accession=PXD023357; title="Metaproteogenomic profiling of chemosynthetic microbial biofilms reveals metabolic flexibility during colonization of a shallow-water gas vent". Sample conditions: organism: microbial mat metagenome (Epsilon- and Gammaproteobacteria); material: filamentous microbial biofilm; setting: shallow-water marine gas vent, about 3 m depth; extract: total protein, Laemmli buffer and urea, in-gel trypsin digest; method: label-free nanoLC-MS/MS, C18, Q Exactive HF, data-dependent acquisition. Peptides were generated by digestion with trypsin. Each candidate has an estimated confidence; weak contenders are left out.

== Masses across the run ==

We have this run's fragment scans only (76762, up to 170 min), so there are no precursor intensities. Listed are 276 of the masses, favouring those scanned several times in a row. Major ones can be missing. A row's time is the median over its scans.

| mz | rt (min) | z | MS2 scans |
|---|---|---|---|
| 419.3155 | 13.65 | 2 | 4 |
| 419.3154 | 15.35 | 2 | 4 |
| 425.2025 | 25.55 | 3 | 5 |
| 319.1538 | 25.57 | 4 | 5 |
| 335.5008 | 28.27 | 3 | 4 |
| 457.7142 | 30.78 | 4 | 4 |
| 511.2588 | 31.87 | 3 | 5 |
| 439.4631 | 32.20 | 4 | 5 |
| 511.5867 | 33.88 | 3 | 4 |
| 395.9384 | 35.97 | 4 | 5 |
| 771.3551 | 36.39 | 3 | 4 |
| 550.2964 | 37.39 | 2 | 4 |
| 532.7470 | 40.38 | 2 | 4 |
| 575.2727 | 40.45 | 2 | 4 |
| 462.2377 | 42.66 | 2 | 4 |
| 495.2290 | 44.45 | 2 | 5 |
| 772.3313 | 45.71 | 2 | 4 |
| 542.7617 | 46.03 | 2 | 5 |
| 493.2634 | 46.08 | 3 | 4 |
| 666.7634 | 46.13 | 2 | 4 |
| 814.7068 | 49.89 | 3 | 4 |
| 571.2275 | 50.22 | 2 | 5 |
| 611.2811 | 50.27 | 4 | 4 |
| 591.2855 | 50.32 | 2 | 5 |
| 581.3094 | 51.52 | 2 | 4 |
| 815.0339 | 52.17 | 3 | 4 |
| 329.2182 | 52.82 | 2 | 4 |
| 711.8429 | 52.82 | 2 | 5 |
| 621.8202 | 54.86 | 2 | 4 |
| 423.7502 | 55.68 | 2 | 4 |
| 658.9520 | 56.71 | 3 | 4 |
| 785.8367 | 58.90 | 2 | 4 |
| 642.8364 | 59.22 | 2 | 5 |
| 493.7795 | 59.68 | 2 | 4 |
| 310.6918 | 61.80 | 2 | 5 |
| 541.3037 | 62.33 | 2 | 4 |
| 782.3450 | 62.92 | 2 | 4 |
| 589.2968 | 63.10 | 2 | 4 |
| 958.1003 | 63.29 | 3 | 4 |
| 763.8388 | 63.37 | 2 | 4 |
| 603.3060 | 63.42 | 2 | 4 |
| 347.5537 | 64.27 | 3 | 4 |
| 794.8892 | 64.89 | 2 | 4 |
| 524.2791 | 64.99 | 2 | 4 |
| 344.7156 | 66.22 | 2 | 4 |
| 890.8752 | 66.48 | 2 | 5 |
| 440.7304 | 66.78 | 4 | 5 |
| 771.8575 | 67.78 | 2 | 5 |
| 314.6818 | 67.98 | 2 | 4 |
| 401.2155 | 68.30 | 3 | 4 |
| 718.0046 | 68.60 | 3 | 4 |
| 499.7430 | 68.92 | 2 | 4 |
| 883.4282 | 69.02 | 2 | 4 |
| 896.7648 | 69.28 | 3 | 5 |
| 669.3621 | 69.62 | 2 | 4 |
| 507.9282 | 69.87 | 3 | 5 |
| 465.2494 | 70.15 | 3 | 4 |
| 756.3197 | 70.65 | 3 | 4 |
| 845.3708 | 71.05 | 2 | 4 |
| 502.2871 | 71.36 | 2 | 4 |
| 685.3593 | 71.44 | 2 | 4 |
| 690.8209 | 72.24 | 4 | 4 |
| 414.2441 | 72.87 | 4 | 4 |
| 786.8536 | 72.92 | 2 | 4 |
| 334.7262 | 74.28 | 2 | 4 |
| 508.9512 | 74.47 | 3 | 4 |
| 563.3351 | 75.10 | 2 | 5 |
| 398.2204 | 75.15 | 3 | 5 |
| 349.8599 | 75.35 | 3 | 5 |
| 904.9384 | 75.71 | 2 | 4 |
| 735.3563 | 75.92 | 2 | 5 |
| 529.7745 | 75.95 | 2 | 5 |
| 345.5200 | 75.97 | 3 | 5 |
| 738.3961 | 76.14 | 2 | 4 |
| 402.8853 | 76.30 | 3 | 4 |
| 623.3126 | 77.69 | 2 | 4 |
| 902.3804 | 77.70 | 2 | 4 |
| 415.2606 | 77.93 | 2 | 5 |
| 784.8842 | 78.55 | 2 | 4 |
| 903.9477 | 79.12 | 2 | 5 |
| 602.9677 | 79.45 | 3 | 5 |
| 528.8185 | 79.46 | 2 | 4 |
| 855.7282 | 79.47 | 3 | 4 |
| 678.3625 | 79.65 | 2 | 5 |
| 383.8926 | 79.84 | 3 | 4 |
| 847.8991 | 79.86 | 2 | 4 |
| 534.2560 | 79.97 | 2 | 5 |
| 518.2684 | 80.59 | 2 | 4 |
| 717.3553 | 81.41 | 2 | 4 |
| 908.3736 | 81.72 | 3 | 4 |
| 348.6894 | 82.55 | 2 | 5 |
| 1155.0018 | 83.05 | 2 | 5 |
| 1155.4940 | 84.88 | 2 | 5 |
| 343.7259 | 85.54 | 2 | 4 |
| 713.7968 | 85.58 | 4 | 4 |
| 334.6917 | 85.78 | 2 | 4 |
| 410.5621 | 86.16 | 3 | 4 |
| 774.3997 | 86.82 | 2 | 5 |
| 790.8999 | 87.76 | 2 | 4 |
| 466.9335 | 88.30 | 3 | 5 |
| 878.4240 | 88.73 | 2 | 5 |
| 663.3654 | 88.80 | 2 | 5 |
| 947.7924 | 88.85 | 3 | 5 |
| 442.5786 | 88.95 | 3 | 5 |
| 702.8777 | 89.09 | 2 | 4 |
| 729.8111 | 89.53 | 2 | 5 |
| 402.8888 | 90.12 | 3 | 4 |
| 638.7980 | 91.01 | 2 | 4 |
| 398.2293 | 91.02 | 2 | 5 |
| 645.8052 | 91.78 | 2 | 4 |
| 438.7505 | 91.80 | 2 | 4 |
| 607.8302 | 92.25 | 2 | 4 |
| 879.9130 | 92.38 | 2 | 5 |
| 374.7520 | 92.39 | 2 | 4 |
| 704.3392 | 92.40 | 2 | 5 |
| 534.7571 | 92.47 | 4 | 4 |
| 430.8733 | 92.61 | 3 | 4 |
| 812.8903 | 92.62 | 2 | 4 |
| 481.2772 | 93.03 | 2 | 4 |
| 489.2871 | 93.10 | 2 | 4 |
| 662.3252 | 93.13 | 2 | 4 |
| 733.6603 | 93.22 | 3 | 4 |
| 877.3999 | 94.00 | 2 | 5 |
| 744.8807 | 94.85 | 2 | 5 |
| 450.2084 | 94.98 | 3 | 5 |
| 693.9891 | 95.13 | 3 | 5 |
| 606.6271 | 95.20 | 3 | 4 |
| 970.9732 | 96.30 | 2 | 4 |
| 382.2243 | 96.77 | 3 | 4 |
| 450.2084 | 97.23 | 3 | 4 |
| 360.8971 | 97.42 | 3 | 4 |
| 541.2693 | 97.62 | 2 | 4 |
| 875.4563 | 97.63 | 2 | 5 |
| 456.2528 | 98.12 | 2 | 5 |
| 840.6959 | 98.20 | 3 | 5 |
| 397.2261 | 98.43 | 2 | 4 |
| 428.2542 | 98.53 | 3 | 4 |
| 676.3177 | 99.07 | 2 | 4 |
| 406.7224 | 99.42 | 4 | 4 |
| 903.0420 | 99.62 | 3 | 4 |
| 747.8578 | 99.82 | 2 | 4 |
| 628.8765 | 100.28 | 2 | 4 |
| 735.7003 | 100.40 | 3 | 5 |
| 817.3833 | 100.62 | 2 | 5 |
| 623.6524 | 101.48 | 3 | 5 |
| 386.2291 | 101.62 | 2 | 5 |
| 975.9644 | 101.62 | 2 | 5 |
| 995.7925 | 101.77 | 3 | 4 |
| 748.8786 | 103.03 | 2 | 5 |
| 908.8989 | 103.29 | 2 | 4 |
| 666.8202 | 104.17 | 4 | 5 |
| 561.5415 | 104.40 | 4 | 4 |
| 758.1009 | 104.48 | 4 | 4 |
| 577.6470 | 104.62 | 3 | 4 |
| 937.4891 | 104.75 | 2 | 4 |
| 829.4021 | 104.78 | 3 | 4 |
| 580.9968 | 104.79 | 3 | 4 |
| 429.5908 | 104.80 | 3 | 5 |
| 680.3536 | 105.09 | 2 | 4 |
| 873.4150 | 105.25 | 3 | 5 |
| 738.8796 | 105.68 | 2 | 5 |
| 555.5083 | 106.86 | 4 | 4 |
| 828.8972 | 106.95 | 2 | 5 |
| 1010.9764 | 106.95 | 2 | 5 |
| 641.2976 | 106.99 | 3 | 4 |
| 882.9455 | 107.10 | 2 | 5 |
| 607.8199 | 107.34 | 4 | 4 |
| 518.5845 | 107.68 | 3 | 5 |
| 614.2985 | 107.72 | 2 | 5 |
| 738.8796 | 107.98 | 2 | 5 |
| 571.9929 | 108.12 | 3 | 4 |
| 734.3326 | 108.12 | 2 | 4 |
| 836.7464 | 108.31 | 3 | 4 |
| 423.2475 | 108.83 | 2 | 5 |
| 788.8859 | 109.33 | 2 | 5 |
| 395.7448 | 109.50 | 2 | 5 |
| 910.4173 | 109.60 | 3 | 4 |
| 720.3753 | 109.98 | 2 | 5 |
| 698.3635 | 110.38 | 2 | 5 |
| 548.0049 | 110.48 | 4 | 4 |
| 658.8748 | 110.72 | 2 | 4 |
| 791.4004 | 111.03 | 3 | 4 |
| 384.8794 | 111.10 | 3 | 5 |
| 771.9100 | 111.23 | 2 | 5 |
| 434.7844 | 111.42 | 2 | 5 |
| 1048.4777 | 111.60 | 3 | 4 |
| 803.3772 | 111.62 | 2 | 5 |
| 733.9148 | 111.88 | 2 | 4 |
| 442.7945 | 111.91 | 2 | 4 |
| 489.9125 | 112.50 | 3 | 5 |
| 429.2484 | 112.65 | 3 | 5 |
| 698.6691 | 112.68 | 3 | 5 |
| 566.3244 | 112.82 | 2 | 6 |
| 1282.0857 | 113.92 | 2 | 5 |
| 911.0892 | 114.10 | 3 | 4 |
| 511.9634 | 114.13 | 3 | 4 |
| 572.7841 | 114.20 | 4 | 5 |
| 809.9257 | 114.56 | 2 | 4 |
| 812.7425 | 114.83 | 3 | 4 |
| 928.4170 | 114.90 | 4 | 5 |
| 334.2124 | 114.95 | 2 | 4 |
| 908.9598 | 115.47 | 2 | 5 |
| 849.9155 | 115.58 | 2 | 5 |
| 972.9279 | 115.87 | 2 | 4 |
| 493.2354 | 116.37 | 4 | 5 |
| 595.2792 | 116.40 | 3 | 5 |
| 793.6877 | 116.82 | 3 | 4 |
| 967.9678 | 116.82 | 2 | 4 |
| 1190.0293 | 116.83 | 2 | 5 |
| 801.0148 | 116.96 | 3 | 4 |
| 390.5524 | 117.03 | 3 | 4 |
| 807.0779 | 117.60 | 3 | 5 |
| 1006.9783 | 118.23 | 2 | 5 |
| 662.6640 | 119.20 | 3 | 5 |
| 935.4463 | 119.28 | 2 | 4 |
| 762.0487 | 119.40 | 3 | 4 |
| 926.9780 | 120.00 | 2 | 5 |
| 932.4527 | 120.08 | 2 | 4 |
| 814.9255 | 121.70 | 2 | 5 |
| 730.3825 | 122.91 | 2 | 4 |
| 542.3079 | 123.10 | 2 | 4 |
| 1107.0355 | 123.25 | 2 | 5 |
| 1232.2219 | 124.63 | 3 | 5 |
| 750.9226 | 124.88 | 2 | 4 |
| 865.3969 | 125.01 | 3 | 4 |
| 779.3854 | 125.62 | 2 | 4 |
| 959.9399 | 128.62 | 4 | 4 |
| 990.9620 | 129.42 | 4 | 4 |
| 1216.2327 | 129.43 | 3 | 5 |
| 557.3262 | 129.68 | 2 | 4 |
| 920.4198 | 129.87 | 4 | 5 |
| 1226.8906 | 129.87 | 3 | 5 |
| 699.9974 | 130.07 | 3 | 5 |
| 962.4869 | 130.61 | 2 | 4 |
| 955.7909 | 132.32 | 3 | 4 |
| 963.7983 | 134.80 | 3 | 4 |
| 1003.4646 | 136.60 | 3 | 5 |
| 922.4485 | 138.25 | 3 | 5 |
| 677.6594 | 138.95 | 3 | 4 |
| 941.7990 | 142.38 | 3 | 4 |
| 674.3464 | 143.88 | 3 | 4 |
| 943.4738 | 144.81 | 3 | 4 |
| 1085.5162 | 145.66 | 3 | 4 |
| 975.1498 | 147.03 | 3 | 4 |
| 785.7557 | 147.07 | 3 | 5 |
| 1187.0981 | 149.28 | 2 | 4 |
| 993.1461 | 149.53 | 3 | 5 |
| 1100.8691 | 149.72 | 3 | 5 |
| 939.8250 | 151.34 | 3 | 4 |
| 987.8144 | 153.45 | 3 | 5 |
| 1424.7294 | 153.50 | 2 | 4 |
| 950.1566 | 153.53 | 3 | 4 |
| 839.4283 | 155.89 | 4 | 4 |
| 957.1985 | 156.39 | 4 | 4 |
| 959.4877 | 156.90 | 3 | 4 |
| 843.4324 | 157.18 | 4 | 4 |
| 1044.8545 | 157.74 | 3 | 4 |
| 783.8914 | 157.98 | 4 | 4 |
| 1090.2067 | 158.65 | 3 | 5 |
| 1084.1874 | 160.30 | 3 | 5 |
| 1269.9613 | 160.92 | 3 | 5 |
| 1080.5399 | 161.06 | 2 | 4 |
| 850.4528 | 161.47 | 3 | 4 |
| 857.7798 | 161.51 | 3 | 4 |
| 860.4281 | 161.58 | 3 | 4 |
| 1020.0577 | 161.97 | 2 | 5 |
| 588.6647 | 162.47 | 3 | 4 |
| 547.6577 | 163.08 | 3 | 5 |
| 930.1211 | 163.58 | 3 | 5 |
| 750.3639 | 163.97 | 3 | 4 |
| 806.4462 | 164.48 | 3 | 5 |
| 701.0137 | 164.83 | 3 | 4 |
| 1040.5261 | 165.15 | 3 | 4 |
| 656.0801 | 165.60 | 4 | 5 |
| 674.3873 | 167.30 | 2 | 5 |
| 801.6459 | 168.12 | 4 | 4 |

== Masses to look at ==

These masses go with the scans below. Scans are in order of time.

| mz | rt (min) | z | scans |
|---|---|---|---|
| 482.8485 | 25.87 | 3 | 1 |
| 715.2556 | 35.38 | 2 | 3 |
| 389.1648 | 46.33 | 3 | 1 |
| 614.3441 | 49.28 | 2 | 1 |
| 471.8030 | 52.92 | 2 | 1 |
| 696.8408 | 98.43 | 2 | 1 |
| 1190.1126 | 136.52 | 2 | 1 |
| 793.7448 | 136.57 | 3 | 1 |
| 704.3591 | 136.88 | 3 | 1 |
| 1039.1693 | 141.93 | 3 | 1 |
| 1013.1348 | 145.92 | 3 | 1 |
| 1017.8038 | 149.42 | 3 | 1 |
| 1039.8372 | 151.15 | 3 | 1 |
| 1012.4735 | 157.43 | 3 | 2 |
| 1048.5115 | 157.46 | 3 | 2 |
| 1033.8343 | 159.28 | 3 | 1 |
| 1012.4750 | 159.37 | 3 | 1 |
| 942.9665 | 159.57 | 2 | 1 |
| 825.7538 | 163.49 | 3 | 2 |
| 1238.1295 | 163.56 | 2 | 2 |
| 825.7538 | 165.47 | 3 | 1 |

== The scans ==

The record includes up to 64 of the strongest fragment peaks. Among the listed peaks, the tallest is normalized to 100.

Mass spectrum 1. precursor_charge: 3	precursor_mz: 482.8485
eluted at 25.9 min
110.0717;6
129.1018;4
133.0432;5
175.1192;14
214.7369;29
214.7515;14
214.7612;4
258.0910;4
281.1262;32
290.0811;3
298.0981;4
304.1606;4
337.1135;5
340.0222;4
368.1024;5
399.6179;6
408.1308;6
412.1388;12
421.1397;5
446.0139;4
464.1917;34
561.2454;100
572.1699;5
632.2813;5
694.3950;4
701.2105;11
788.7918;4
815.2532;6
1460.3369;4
What each peak is:
mz,ion
175.1192,y1 +R
304.1606,y2 +E
464.1917,y3 +C(+57.02)
561.2454,y4 +P
281.1262,y4++
632.2813,y5 +A
412.1388,b3 +C(+57.02)NH
572.1699,b4 +C(+57.02)
701.2105,b5 +E
815.2532,b6 +N
408.1308,b6++
399.6179,b6-NH3++
133.0432,a1
258.0910,internal PC(+57.02)
290.0811,internal C(+57.02)E
298.0981,internal HC(+57.02)
110.0717,immonium H
Best match: C(+57.02)NHC(+57.02)ENAPC(+57.02)ER, 99%

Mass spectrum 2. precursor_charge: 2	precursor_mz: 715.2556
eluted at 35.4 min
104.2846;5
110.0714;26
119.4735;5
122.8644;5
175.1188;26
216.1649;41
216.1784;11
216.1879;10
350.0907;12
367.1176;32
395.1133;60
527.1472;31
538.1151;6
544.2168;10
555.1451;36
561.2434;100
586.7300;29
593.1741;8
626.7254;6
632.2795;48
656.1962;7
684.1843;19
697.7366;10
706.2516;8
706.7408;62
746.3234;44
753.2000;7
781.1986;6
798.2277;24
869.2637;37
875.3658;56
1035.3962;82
Compared with scan 1, the neutral mass is about 17.03 Da lighter. Shared peaks include that scan's y1, y4 and y5. Shifted by that mass: scan 1's b3 to 395.1133, b4 to 555.1451, b5 to 684.1843, b6 to 798.2277.
What each peak is:
mz,ion
175.1188,y1 +R
561.2434,y4 +PC(+57.02)E
632.2795,y5 +A
746.3234,y6 +N
875.3658,y7 +E
1035.3962,y8 +C(+57.02)
586.7300,y9++ +H
395.1133,b3 +C(+57.02)N(-17.03)H
555.1451,b4 +C(+57.02)
684.1843,b5 +E
798.2277,b6 +N
869.2637,b7 +A
544.2168,y4-NH3
626.7254,y10-NH3++
538.1151,b4-NH3
781.1986,b6-NH3
367.1176,a3
527.1472,a4
706.2516,p-H2O++
706.7408,p-NH3++
110.0714,immonium H
Best match: C(+57.02)N(-17.03)HC(+57.02)ENAPC(+57.02)ER, 90%

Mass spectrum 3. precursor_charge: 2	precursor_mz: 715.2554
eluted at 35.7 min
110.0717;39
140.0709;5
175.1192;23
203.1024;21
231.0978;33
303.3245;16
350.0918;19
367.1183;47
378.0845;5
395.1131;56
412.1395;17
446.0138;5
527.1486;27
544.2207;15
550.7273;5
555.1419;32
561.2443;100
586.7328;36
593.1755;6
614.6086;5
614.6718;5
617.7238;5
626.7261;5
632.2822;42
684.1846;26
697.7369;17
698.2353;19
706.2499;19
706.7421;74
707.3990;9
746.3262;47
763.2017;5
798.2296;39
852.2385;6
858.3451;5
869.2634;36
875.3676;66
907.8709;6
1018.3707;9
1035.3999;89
Same precursor as scan 2 and at about the same time. Shared peaks include that scan's b7, y1, y4, y5, y6, y7, y8 and y9++.
What each peak is:
mz,ion
175.1192,y1 +R
561.2443,y4 +PC(+57.02)E
632.2822,y5 +A
746.3262,y6 +N
875.3676,y7 +E
1035.3999,y8 +C(+57.02)
586.7328,y9++ +H
395.1131,b3 +C(+57.02)N(-17.03)H
555.1419,b4 +C(+57.02)
684.1846,b5 +E
798.2296,b6 +N
869.2634,b7 +A
544.2207,y4-NH3
858.3451,y7-NH3
1018.3707,y8-NH3
626.7261,y10-NH3++
378.0845,b3-NH3
852.2385,b7-NH3
367.1183,a3
527.1486,a4
706.2499,p-H2O++
706.7421,p-NH3++
110.0717,immonium H
Best match: C(+57.02)N(-17.03)HC(+57.02)ENAPC(+57.02)ER, 90%

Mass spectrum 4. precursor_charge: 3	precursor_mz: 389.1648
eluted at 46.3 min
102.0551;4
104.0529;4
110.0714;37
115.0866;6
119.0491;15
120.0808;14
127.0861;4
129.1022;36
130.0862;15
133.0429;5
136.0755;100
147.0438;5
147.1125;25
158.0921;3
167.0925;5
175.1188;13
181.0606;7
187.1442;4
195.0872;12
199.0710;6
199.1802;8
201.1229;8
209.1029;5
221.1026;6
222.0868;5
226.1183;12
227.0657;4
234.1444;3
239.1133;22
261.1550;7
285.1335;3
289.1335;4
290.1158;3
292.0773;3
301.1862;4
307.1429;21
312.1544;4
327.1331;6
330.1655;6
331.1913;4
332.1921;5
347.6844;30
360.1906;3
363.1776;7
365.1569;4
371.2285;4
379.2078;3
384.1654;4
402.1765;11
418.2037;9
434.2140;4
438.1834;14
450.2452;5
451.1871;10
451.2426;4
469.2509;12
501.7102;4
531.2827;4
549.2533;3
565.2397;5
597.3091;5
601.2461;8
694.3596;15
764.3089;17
What each peak is:
mz,ion
147.1125,y1 +K
307.1429,y2 +C(+57.02)
438.1834,y3 +M
601.2461,y4 +Y
764.3089,y5 +Y
451.1871,y6++ +H
501.7102,y7++ +T
402.1765,b3 +YTH
565.2397,b4 +Y
129.1022,y1-H2O
130.0862,y1-NH3
289.1335,y2-H2O
290.1158,y2-NH3
384.1654,b3-H2O
221.1026,internal TH-H2O
239.1133,internal TH
292.0773,internal MC(+57.02)
327.1331,internal YY
104.0529,immonium M
110.0714,immonium H
133.0429,immonium C(cam)
136.0755,immonium Y
Best match: YTHYYMC(+57.02)K, 99%

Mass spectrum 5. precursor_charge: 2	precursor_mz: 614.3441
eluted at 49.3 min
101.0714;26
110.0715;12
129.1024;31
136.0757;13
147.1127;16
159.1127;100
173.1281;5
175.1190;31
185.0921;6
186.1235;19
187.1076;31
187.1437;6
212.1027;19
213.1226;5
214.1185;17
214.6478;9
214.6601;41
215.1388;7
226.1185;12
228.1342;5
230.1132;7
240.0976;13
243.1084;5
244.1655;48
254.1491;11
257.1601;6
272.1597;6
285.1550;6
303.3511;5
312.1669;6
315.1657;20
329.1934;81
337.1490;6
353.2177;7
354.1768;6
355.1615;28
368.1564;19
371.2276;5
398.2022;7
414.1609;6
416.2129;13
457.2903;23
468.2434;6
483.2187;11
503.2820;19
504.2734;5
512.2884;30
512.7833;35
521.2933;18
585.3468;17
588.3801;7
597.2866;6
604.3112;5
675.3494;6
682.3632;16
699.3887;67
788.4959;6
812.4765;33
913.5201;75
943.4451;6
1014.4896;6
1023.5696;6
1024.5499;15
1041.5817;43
What each peak is:
mz,ion
175.1190,y1 +R
329.1934,y3 +PG
457.2903,y4 +K
585.3468,y5 +Q
699.3887,y6 +N
812.4765,y7 +L
913.5201,y8 +T
1041.5817,y9 +Q
521.2933,y9++
187.1076,b2 +SV
315.1657,b3 +Q
416.2129,b4 +T
312.1669,y3-NH3
682.3632,y6-NH3
1023.5696,y9-H2O
1024.5499,y9-NH3
512.2884,y9-H2O++
512.7833,y9-NH3++
398.2022,b4-H2O
159.1127,a2
187.1437,internal TL-CO
212.1027,internal QT-H2O
215.1388,internal TL
228.1342,internal VQ
230.1132,internal QT
243.1084,internal NQ
257.1601,internal QK
101.0714,immonium Q
Best match: SVQTLNQKPGR, 99%

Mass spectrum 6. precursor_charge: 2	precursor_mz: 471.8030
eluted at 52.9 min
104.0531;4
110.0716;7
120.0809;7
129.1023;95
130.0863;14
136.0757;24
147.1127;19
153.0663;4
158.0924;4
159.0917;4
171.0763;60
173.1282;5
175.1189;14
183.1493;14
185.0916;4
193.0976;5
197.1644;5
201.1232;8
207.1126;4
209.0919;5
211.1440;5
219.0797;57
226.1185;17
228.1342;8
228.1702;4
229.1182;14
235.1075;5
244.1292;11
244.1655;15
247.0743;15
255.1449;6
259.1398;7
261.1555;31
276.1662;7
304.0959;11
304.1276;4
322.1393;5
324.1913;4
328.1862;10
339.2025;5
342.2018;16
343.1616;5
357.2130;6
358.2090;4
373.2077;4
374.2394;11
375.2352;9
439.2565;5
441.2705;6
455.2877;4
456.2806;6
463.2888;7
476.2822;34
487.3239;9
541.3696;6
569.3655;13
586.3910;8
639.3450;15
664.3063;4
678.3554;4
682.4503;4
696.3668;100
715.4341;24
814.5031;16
What each peak is:
mz,ion
147.1127,y1 +K
261.1555,y2 +N
374.2394,y3 +I
487.3239,y4 +L
244.1655,y4++
586.3910,y5 +V
715.4341,y6 +E
814.5031,y7 +V
228.1702,b2 +KV
357.2130,b3 +E
456.2806,b4 +V
569.3655,b5 +L
682.4503,b6 +I
129.1023,y1-H2O
130.0863,y1-NH3
244.1292,y2-NH3
211.1440,b2-NH3
339.2025,b3-H2O
439.2565,b4-NH3
541.3696,a5
463.2888,p-NH3++
324.1913,internal EVL-H2O
328.1862,internal VEV
342.2018,internal EVL
441.2705,internal VEVL
455.2877,internal EVLI
Best match: KVEVLINK, 99%

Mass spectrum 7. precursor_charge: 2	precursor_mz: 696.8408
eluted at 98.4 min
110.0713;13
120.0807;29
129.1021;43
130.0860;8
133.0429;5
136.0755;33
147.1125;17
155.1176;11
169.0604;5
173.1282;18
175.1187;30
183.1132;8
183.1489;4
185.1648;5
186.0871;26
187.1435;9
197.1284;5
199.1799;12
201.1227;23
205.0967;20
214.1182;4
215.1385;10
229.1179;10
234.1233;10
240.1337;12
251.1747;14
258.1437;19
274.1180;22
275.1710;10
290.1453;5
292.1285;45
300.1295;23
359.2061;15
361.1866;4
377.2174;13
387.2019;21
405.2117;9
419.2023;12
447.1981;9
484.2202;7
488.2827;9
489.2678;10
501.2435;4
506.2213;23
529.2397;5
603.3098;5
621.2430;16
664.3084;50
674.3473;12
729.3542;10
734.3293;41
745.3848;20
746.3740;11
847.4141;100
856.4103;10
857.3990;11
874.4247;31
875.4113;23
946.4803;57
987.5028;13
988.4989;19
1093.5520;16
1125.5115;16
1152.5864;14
What each peak is:
mz,ion
175.1187,y1 +R
290.1453,y2 +D
506.2213,y4 +TD
621.2430,y5 +D
734.3293,y6 +I
847.4141,y7 +I
946.4803,y8 +V
1093.5520,y9 +F
186.0871,b2 +AN
300.1295,b3 +N
447.1981,b4 +F
988.4989,b9
169.0604,b2-NH3
529.2397,b5-NH3
419.2023,a4
361.1866,internal NFV
120.0807,immonium F
Best match: ANNFVIIDTDDR, 99%

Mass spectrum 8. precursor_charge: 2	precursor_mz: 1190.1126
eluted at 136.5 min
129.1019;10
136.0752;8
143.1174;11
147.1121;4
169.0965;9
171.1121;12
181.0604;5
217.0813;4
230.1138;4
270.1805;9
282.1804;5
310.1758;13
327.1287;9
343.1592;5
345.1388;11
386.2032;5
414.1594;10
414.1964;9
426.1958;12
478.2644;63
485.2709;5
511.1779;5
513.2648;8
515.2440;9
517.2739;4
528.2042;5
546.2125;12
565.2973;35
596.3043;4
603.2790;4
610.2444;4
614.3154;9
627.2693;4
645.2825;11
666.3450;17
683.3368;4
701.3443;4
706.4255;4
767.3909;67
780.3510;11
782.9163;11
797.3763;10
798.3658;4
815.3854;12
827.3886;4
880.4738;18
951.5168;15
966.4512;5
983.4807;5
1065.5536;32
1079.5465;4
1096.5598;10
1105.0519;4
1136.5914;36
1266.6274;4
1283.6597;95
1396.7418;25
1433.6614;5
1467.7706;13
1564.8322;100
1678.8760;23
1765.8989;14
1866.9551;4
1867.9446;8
What each peak is:
mz,ion
147.1121,y1 +K
310.1758,y2 +Y
478.2644,y4 +PA
565.2973,y5 +S
666.3450,y6 +T
767.3909,y7 +T
880.4738,y8 +I
951.5168,y9 +A
1065.5536,y10 +N
1136.5914,y11 +A
1283.6597,y12 +F
1396.7418,y13 +I
1467.7706,y14 +A
1564.8322,y15 +P
782.9163,y15++
1678.8760,y16 +N
1765.8989,y17 +S
1866.9551,y18 +T
1105.0519,y22++
171.1121,b2 +GI
270.1805,b3 +V
513.2648,b6 +N(+0.98)GA
614.3154,b7 +T
701.3443,b8 +S
815.3854,b9 +N
983.4807,b11 +PA
1096.5598,b12 +I
129.1019,y1-H2O
1266.6274,y12-NH3
596.3043,b7-H2O
683.3368,b8-H2O
797.3763,b9-H2O
798.3658,b9-NH3
966.4512,b11-NH3
143.1174,a2
485.2709,a6
169.0965,internal PA
230.1138,internal GAT
282.1804,internal PAI
343.1592,internal VN(+0.98)GA
345.1388,internal N(+0.98)GAT
136.0752,immonium Y
1867.9446,y18 iso1
Best match: GIVN(+0.98)GATSNPAIFANAITTSPAYK, 95%

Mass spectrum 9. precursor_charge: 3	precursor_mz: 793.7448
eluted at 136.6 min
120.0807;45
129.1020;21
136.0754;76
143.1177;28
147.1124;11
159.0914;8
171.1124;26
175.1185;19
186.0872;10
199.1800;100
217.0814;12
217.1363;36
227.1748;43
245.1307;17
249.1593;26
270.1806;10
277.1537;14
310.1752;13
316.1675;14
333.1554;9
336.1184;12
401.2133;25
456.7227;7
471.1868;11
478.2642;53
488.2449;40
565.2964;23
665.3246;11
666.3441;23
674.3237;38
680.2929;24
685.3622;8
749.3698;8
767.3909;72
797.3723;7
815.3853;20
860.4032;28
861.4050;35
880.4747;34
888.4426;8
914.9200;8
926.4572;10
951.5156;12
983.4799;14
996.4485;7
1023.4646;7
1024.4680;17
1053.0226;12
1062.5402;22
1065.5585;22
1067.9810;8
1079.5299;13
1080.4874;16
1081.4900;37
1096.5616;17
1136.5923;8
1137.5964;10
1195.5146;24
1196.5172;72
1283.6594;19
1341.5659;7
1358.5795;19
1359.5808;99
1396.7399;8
Same neutral mass as scan 8, in a different charge state and at about the same time. Recurring here: scan 8's y6, y7, y8, y9, y10, y11, y12 and y13.
What each peak is:
mz,ion
147.1124,y1 +K
310.1752,y2 +Y
478.2642,y4 +PA
565.2964,y5 +S
666.3441,y6 +T
767.3909,y7 +T
880.4747,y8 +I
951.5156,y9 +A
1065.5585,y10 +N
1136.5923,y11 +A
1283.6594,y12 +F
1396.7399,y13 +I
171.1124,b2 +GI
270.1806,b3 +V
815.3853,b9
983.4799,b11 +PA
1096.5616,b12 +I
129.1020,y1-H2O
797.3723,b9-H2O
1079.5299,b12-NH3
143.1177,a2
333.1554,internal FAN
120.0807,immonium F
136.0754,immonium Y
1137.5964,y11 iso1
Best match: GIVN(+0.98)GATSNPAIFANAITTSPAYK, 75%; else GIVNGATSN(+0.98)PAIFANAITTSPAYK, 15%

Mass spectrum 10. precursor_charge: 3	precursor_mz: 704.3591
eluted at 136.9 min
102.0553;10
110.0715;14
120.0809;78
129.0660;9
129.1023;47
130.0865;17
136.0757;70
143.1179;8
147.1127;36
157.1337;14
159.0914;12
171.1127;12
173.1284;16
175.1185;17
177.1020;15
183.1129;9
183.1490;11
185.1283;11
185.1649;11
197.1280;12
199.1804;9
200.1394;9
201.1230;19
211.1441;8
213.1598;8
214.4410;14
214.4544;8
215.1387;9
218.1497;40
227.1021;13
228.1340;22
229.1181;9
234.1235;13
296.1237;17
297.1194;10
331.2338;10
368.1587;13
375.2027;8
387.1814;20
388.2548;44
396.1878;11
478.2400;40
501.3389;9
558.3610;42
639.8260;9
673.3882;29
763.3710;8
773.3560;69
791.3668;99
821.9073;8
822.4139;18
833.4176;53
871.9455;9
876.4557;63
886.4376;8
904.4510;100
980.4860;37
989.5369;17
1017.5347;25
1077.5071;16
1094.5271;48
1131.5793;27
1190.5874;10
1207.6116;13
What each peak is:
mz,ion
147.1127,y1 +K
218.1497,y2 +A
331.2338,y3 +I
388.2548,y4 +G
501.3389,y5 +I
558.3610,y6 +G
673.3882,y7 +D
833.4176,y8 +C(+57.02)
980.4860,y9 +F
1094.5271,y10 +N
1207.6116,y11 +L
478.2400,b4
791.3668,b7 +PES
396.1878,b7++
904.4510,b8 +I
1017.5347,b9 +L
1131.5793,b10 +N
639.8260,b11++ +F
129.1023,y1-H2O
130.0865,y1-NH3
200.1394,y2-H2O
201.1230,y2-NH3
1077.5071,y10-NH3
1190.5874,y11-NH3
773.3560,b7-H2O
387.1814,b7-H2O++
886.4376,b8-H2O
763.3710,a7
876.4557,a8
989.5369,a9
143.1179,internal GI-CO
157.1337,internal IA-CO
171.1127,internal GI
185.1283,internal IA
227.1021,internal PE
228.1340,internal LN
375.2027,internal LNF
102.0553,immonium E
120.0809,immonium F
136.0757,immonium Y
Best match: RGYTPESILNFC(+57.02)DGIGIAK, 99%

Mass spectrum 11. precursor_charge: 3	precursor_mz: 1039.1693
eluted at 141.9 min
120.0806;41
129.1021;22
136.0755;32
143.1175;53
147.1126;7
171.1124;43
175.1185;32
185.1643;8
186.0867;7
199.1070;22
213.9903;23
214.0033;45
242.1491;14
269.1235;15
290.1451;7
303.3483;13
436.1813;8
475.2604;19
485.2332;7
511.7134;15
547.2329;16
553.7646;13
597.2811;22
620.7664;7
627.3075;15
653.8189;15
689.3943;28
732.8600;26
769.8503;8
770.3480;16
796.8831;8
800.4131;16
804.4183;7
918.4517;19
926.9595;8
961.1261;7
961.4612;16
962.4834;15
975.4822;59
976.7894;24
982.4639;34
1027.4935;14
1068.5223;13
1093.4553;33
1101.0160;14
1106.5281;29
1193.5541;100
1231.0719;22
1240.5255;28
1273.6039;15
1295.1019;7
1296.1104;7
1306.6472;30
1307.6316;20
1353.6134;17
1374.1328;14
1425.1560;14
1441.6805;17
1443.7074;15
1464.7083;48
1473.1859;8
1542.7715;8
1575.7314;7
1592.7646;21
What each peak is:
mz,ion
175.1185,y1 +R
290.1451,y2 +D
475.2604,y4 +GK
689.3943,y6 +TI
804.4183,y7 +D
975.4822,y9 +GN
1106.5281,y10 +M
553.7646,y10++
1193.5541,y11 +S
597.2811,y11++
1306.6472,y12 +I
653.8189,y12++
1464.7083,y14 +GT
732.8600,y14++
1592.7646,y15 +Q
796.8831,y15++
926.9595,y17++ +FI
962.4834,y18++ +A
1231.0719,y22++
1295.1019,y23++ +Q
1374.1328,y25++ +GT
1473.1859,y27++ +PT
982.4639,y27+++
171.1124,b2 +AV
1575.7314,y15-NH3
143.1175,a2
186.0867,internal QG
199.1070,internal PT
242.1491,internal IQ
485.2332,internal PTGTQ
120.0806,immonium F
Best match: AVPTGTQNFM(+15.99)EAFIQGTISMGNDTIGKDR, 99%

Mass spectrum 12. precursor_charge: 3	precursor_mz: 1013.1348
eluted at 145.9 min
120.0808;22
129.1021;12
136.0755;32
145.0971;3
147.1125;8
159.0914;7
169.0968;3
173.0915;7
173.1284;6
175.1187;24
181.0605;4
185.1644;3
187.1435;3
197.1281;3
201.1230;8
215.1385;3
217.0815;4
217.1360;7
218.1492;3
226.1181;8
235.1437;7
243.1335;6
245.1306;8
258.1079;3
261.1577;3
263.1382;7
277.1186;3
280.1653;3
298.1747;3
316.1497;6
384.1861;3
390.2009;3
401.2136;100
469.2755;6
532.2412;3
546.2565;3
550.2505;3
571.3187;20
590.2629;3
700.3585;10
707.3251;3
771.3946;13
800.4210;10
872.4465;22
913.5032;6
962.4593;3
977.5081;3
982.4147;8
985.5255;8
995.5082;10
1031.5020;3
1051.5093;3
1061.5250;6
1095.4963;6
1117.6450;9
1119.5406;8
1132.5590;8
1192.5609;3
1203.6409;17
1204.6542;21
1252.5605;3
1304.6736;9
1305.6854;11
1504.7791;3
What each peak is:
mz,ion
175.1187,y1 +R
401.2136,y3 +PE
571.3187,y5 +GI
700.3585,y6 +E
771.3946,y7 +A
872.4465,y8 +T
985.5255,y9 +I
1132.5590,y10 +M(+15.99)
173.0915,b2 +TA
550.2505,b5 +YDV
982.4147,b9
1095.4963,b10 +L
384.1861,y3-NH3
532.2412,b5-H2O
145.0971,a2
173.1284,internal VT-CO
187.1435,internal IT-CO
197.1281,internal IT-H2O
201.1230,internal VT
215.1385,internal IT
243.1335,internal LE
258.1079,internal AEG
316.1497,internal DVT
120.0808,immonium F
136.0755,immonium Y
Best match: TAYDVTMEALEIGGFSSMM(+15.99)ITAEGIPER as its M+2 isotope, 85%; else something else, 15%

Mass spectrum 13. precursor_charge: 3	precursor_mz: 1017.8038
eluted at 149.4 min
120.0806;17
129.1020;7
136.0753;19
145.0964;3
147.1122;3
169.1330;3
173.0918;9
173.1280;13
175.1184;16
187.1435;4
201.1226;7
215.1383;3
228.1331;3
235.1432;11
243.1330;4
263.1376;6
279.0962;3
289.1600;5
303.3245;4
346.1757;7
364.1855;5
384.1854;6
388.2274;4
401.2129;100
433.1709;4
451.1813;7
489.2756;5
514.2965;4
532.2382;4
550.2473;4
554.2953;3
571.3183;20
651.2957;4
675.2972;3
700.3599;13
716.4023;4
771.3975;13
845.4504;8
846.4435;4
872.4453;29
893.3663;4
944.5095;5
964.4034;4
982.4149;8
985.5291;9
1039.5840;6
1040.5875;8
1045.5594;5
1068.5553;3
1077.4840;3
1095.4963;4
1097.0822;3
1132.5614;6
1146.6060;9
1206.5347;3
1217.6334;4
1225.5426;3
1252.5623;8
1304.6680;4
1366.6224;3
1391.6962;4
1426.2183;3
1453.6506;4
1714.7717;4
What each peak is:
mz,ion
175.1184,y1 +R
401.2129,y3 +PE
514.2965,y4 +I
571.3183,y5 +G
700.3599,y6 +E
771.3975,y7 +A
872.4453,y8 +T
985.5291,y9 +I
1132.5614,y10 +M(+15.99)
1366.6224,y12 +SM(+15.99)
1453.6506,y13 +S
1714.7717,y16 +GGF
173.0918,b2 +TA
451.1813,b4 +YD
550.2473,b5 +V
651.2957,b6 +T
982.4149,b9 +MEA
1095.4963,b10 +L
384.1854,y3-NH3
554.2953,y5-NH3
433.1709,b4-H2O
532.2382,b5-H2O
893.3663,b8-H2O
964.4034,b9-H2O
1077.4840,b10-H2O
1206.5347,b11-H2O
145.0964,a2
173.1280,internal VT-CO
187.1435,internal IT-CO
201.1226,internal VT
215.1383,internal IT
228.1331,internal IGG
243.1330,internal LE
279.0962,internal YD
120.0806,immonium F
136.0753,immonium Y
Best match: TAYDVTMEALEIGGFSSM(+15.99)M(+15.99)ITAEGIPER, 99%

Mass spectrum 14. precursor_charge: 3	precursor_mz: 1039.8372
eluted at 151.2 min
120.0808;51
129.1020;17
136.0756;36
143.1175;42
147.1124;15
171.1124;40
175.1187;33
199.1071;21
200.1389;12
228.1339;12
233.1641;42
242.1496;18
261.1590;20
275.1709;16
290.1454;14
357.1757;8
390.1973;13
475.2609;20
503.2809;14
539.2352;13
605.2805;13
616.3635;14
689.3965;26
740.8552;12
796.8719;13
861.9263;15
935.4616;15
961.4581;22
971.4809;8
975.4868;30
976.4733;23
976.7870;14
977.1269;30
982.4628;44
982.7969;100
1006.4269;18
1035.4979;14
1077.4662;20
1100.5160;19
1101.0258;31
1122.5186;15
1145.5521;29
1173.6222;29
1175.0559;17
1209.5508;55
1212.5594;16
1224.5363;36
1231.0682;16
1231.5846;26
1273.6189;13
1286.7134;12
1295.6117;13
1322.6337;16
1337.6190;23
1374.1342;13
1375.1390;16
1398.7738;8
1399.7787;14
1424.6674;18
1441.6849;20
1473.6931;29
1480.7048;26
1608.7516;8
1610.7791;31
What each peak is:
mz,ion
175.1187,y1 +R
290.1454,y2 +D
475.2609,y4 +GK
689.3965,y6 +TI
975.4868,y9 +GND
1122.5186,y10 +M(+15.99)
1209.5508,y11 +S
605.2805,y11++
1322.6337,y12 +I
1480.7048,y14 +GT
740.8552,y14++
1608.7516,y15 +Q
1100.5160,y20++
1231.0682,y22++ +NF
1374.1342,y25++ +GTQ
1424.6674,y26++ +T
982.4628,y27+++ +P
171.1124,b2 +AV
1145.5521,y11-CH4SO
143.1175,a2
357.1757,internal PTGT
120.0808,immonium F
982.7969,y27+++ iso1
1101.0258,y20++ iso1
Best match: AVPTGTQNFMEAFIQGTISM(+15.99)GNDTIGKDR as its M+2 isotope, 99%

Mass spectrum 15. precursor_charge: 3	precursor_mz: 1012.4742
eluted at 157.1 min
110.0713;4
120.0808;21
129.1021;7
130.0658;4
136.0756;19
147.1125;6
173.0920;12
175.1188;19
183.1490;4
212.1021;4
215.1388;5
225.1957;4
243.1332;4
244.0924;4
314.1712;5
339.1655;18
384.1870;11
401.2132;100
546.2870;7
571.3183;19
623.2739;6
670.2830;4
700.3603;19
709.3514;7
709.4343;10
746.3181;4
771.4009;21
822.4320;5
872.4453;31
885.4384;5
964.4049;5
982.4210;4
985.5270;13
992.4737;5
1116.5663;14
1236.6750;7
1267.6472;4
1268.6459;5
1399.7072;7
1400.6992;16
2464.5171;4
Compared with scan 13, this peptide measures about 15.99 Da lighter. The peaks in common include that scan's b9, y1, y3, y5, y6, y7, y8 and y9. Shifted by that mass: that scan's y10 to 1116.5663.
What each peak is:
mz,ion
175.1188,y1 +R
401.2132,y3 +PE
571.3183,y5 +GI
700.3603,y6 +E
771.4009,y7 +A
872.4453,y8 +T
985.5270,y9 +I
1116.5663,y10 +M
173.0920,b2 +TA
982.4210,b9
384.1870,y3-NH3
964.4049,b9-H2O
215.1388,internal IT
243.1332,internal LE
314.1712,internal EAL
120.0808,immonium F
136.0756,immonium Y
Best match: TAYDVTMEALEIGGFSSM(+15.99)MITAEGIPER, 90%

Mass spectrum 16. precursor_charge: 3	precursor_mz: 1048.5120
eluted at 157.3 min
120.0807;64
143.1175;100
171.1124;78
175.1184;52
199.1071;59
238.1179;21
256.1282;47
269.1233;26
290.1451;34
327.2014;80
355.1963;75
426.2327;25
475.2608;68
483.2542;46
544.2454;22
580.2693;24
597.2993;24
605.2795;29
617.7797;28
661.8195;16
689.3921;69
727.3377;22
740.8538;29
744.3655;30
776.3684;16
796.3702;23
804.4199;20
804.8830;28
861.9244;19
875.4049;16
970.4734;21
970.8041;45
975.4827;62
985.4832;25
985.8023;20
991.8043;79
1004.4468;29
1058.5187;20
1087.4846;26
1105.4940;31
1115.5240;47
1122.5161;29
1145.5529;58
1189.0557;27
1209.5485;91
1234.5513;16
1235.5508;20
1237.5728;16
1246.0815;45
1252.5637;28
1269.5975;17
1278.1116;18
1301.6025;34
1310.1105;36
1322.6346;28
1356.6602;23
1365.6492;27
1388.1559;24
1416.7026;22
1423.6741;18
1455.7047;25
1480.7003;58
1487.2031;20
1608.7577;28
What each peak is: nothing assigned
Best match: no reliable match

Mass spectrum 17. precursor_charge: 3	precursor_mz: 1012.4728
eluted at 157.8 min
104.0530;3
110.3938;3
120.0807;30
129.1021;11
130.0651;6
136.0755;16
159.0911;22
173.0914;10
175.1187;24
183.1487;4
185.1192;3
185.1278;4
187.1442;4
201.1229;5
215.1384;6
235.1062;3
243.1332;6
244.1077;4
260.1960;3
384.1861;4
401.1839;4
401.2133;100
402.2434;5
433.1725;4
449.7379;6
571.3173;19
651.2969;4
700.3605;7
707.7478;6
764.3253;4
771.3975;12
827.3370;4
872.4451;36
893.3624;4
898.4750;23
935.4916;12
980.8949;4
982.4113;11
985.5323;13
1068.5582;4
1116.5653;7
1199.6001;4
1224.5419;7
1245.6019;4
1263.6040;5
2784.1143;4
The same precursor as scan 15. Shared peaks include that scan's y1, y3, y5, y6, y7, y8, y9 and y10.
What each peak is:
mz,ion
175.1187,y1 +R
401.2133,y3 +PE
571.3173,y5 +GI
700.3605,y6 +E
771.3975,y7 +A
872.4451,y8 +T
985.5323,y9 +I
1116.5653,y10 +M
1263.6040,y11 +M(+15.99)
173.0914,b2 +TA
651.2969,b6
982.4113,b9 +MEA
1224.5419,b11 +LE
384.1861,y3-NH3
1199.6001,y11-CH4SO
1245.6019,y11-H2O
433.1725,b4-H2O
764.3253,b7-H2O
893.3624,b8-H2O
185.1278,internal AL
187.1442,internal IT-CO
201.1229,internal VT
215.1384,internal IT
235.1062,internal AY
243.1332,internal LE
104.0530,immonium M
120.0807,immonium F
136.0755,immonium Y
Best match: TAYDVTMEALEIGGFSSM(+15.99)MITAEGIPER, 90%

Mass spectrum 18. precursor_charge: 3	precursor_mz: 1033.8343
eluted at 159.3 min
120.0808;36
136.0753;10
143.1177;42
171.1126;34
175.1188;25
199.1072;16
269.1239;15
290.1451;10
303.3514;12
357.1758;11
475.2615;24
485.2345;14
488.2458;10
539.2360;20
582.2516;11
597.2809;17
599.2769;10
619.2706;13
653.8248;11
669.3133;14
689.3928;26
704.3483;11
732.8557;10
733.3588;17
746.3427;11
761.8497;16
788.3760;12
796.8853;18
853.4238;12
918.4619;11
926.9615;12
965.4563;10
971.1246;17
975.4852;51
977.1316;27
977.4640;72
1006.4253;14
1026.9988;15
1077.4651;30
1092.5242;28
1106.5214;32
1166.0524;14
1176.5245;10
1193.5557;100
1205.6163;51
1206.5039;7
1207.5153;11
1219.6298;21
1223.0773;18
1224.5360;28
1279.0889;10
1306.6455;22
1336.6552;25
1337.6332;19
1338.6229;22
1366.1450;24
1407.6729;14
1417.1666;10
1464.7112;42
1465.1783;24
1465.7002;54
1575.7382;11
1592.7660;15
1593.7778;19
Relative to scan 11, the neutral mass is about 16.01 Da lighter. Shared peaks include scan 11's y11++, y12, y12++, y14, y14++, y15, y15++ and y17++. Moved by the same mass, divided by the ion's charge: scan 11's y22++ to 1223.0773, y25++ to 1366.1450, y27++ to 1465.1783, y27+++ to 977.1316.
What each peak is:
mz,ion
175.1188,y1 +R
290.1451,y2 +D
475.2615,y4 +GK
689.3928,y6 +TI
918.4619,y8 +ND
975.4852,y9 +G
488.2458,y9++
1106.5214,y10 +M
1193.5557,y11 +S
597.2809,y11++
1306.6455,y12 +I
653.8248,y12++
1407.6729,y13 +T
704.3483,y13++
1464.7112,y14 +G
732.8557,y14++
1592.7660,y15 +Q
796.8853,y15++
853.4238,y16++ +I
926.9615,y17++ +F
1026.9988,y19++ +EA
1092.5242,y20++ +M
1166.0524,y21++ +F
1223.0773,y22++ +N
1337.6332,y24++ +TQ
1366.1450,y25++ +G
1465.1783,y27++ +PT
977.1316,y27+++
171.1126,b2 +AV
1176.5245,b11
1575.7382,y15-NH3
788.3760,y15-NH3++
143.1177,a2
199.1072,internal PT
357.1758,internal PTGT
485.2345,internal PTGTQ
599.2769,internal PTGTQN
120.0808,immonium F
733.3588,y14++ iso1
977.4640,y27+++ iso1
1593.7778,y15 iso1
Best match: AVPTGTQNFMEAFIQGTISMGNDTIGKDR, 99%

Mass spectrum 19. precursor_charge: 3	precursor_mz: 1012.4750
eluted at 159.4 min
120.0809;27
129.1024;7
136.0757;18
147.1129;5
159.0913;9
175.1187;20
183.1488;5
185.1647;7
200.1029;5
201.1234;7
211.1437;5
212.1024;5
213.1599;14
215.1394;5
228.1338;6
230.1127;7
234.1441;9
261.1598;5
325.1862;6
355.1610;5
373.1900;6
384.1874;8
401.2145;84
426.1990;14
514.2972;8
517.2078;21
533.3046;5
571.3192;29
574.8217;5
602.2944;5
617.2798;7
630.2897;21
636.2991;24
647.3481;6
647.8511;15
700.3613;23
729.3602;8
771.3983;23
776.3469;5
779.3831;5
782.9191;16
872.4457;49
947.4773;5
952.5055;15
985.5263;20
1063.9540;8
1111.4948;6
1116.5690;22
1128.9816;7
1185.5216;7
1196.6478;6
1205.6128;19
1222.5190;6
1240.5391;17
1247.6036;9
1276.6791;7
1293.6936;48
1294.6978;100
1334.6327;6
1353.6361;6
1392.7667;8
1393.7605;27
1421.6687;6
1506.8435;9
Same precursor as scan 15, but 2 min later. A modification may sit on another residue here, which would move the fragments between the two sites. The peaks in common include that scan's y1, y3, y5, y6, y7, y8, y9 and y10.
What each peak is:
mz,ion
175.1187,y1 +R
401.2145,y3 +PE
514.2972,y4 +I
571.3192,y5 +G
700.3613,y6 +E
771.3983,y7 +A
872.4457,y8 +T
985.5263,y9 +I
1116.5690,y10 +M
1247.6036,y11 +M
1334.6327,y12 +S
1421.6687,y13 +S
1111.4948,b10
1240.5391,b11 +E
384.1874,y3-NH3
1222.5190,b11-H2O
183.1488,internal IP-CO
201.1234,internal VT
211.1437,internal IP
215.1394,internal IT
228.1338,internal IGG
120.0809,immonium F
136.0757,immonium Y
Best match: TAYDVTM(+15.99)EALEIGGFSSMMITAEGIPER, 99%

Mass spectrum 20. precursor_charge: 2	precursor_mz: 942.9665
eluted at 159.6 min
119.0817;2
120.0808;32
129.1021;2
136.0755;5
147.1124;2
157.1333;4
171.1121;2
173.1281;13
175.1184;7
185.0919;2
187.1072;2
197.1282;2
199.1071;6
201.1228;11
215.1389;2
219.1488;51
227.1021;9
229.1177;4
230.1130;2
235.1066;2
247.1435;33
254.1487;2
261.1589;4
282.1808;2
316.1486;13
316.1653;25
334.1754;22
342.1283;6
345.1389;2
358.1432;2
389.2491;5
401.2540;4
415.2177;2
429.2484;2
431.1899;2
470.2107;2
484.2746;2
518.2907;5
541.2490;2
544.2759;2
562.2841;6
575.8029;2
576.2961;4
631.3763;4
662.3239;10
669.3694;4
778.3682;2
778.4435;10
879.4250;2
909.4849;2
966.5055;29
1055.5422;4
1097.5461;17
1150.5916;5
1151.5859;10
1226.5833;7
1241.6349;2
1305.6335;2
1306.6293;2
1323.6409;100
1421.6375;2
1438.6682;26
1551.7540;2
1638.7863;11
What each peak is:
mz,ion
175.1184,y1 +R
389.2491,y3 +LT
518.2907,y4 +E
631.3763,y5 +L
778.4435,y6 +F
909.4849,y7 +M
966.5055,y8 +G
1097.5461,y9 +M
1226.5833,y10 +E
1323.6409,y11 +P
662.3239,y11++
1438.6682,y12 +D
1551.7540,y13 +I
1638.7863,y14 +S
247.1435,b2 +FV
334.1754,b3 +S
562.2841,b5 +ID
1305.6335,y11-H2O
1421.6375,y12-NH3
316.1653,b3-H2O
429.2484,b4-H2O
544.2759,b5-H2O
219.1488,a2
173.1281,internal SI-CO
187.1072,internal VS
197.1282,internal LT-H2O
199.1071,internal PE-CO
201.1228,internal SI
215.1389,internal LT
227.1021,internal PE
229.1177,internal ID
261.1589,internal FL
316.1486,internal SID
342.1283,internal DPE
358.1432,internal PEM
415.2177,internal VSID
120.0808,immonium F
1306.6293,y11-H2O iso1
Best match: FVSIDPEMGMFLELTR, 99%

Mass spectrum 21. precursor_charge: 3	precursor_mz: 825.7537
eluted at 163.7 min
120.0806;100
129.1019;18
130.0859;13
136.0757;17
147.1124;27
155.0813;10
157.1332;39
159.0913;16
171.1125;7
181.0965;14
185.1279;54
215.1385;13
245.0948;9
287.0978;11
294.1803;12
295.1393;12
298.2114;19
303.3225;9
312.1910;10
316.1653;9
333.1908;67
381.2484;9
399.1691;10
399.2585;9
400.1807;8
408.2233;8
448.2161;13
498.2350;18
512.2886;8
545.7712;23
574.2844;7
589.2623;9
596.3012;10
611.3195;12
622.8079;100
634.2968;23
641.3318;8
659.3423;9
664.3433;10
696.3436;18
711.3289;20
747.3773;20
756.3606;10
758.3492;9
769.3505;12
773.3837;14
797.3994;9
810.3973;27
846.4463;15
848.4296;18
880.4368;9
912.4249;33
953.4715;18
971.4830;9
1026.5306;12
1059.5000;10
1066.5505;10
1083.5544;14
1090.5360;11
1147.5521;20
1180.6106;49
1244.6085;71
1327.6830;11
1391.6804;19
What each peak is: nothing assigned
Best match: no peptide assigned

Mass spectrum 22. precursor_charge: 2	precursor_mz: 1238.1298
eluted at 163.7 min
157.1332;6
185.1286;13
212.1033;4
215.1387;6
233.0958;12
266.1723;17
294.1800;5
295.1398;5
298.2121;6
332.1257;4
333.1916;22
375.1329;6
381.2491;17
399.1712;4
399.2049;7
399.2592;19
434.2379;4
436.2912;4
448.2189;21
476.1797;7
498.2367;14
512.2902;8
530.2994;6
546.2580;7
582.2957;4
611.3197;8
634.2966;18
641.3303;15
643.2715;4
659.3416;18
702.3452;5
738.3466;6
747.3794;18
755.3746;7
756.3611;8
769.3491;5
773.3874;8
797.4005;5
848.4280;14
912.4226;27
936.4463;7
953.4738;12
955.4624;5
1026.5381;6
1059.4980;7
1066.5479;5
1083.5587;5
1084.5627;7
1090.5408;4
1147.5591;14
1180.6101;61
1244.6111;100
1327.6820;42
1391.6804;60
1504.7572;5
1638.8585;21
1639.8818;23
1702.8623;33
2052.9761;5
What each peak is: nothing assigned
Best match: unknown

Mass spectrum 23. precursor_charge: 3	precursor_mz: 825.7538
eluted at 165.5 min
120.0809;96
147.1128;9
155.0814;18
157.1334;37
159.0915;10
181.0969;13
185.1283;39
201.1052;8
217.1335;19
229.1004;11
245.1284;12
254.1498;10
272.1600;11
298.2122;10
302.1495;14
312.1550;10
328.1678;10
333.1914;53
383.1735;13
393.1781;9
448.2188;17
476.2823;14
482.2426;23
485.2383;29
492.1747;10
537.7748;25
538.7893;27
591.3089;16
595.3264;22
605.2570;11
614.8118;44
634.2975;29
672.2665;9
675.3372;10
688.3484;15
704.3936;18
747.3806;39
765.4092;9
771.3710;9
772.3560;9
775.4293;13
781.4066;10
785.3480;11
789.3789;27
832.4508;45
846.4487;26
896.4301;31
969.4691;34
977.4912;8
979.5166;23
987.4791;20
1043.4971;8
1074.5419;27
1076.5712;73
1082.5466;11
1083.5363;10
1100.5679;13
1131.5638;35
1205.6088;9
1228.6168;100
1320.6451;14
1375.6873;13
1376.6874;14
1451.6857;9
What each peak is: nothing assigned
Best match: no confident match

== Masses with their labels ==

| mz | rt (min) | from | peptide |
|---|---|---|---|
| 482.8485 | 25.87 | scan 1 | C(+57.02)NHC(+57.02)ENAPC(+57.02)ER |
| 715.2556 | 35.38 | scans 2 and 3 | C(+57.02)N(-17.03)HC(+57.02)ENAPC(+57.02)ER |
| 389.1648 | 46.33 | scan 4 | YTHYYMC(+57.02)K |
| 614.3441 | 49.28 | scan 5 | SVQTLNQKPGR |
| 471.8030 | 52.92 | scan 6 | KVEVLINK |
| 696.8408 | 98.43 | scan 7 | ANNFVIIDTDDR |
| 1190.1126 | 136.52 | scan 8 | GIVN(+0.98)GATSNPAIFANAITTSPAYK |
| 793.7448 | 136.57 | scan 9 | GIVN(+0.98)GATSNPAIFANAITTSPAYK (site uncertain) |
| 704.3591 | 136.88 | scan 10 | RGYTPESILNFC(+57.02)DGIGIAK |
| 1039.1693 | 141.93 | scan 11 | AVPTGTQNFM(+15.99)EAFIQGTISMGNDTIGKDR |
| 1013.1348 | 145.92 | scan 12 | TAYDVTMEALEIGGFSSMM(+15.99)ITAEGIPER as its M+2 isotope |
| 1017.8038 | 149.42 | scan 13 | TAYDVTMEALEIGGFSSM(+15.99)M(+15.99)ITAEGIPER |
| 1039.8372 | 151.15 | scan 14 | AVPTGTQNFMEAFIQGTISM(+15.99)GNDTIGKDR as its M+2 isotope |
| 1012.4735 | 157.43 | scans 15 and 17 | TAYDVTMEALEIGGFSSM(+15.99)MITAEGIPER |
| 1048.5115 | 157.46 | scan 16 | unknown |
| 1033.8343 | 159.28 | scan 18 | AVPTGTQNFMEAFIQGTISMGNDTIGKDR |
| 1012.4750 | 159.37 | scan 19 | TAYDVTM(+15.99)EALEIGGFSSMMITAEGIPER |
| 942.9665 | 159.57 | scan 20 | FVSIDPEMGMFLELTR |
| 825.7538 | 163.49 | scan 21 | unknown |
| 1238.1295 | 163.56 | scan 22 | unknown |
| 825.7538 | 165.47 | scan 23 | unknown |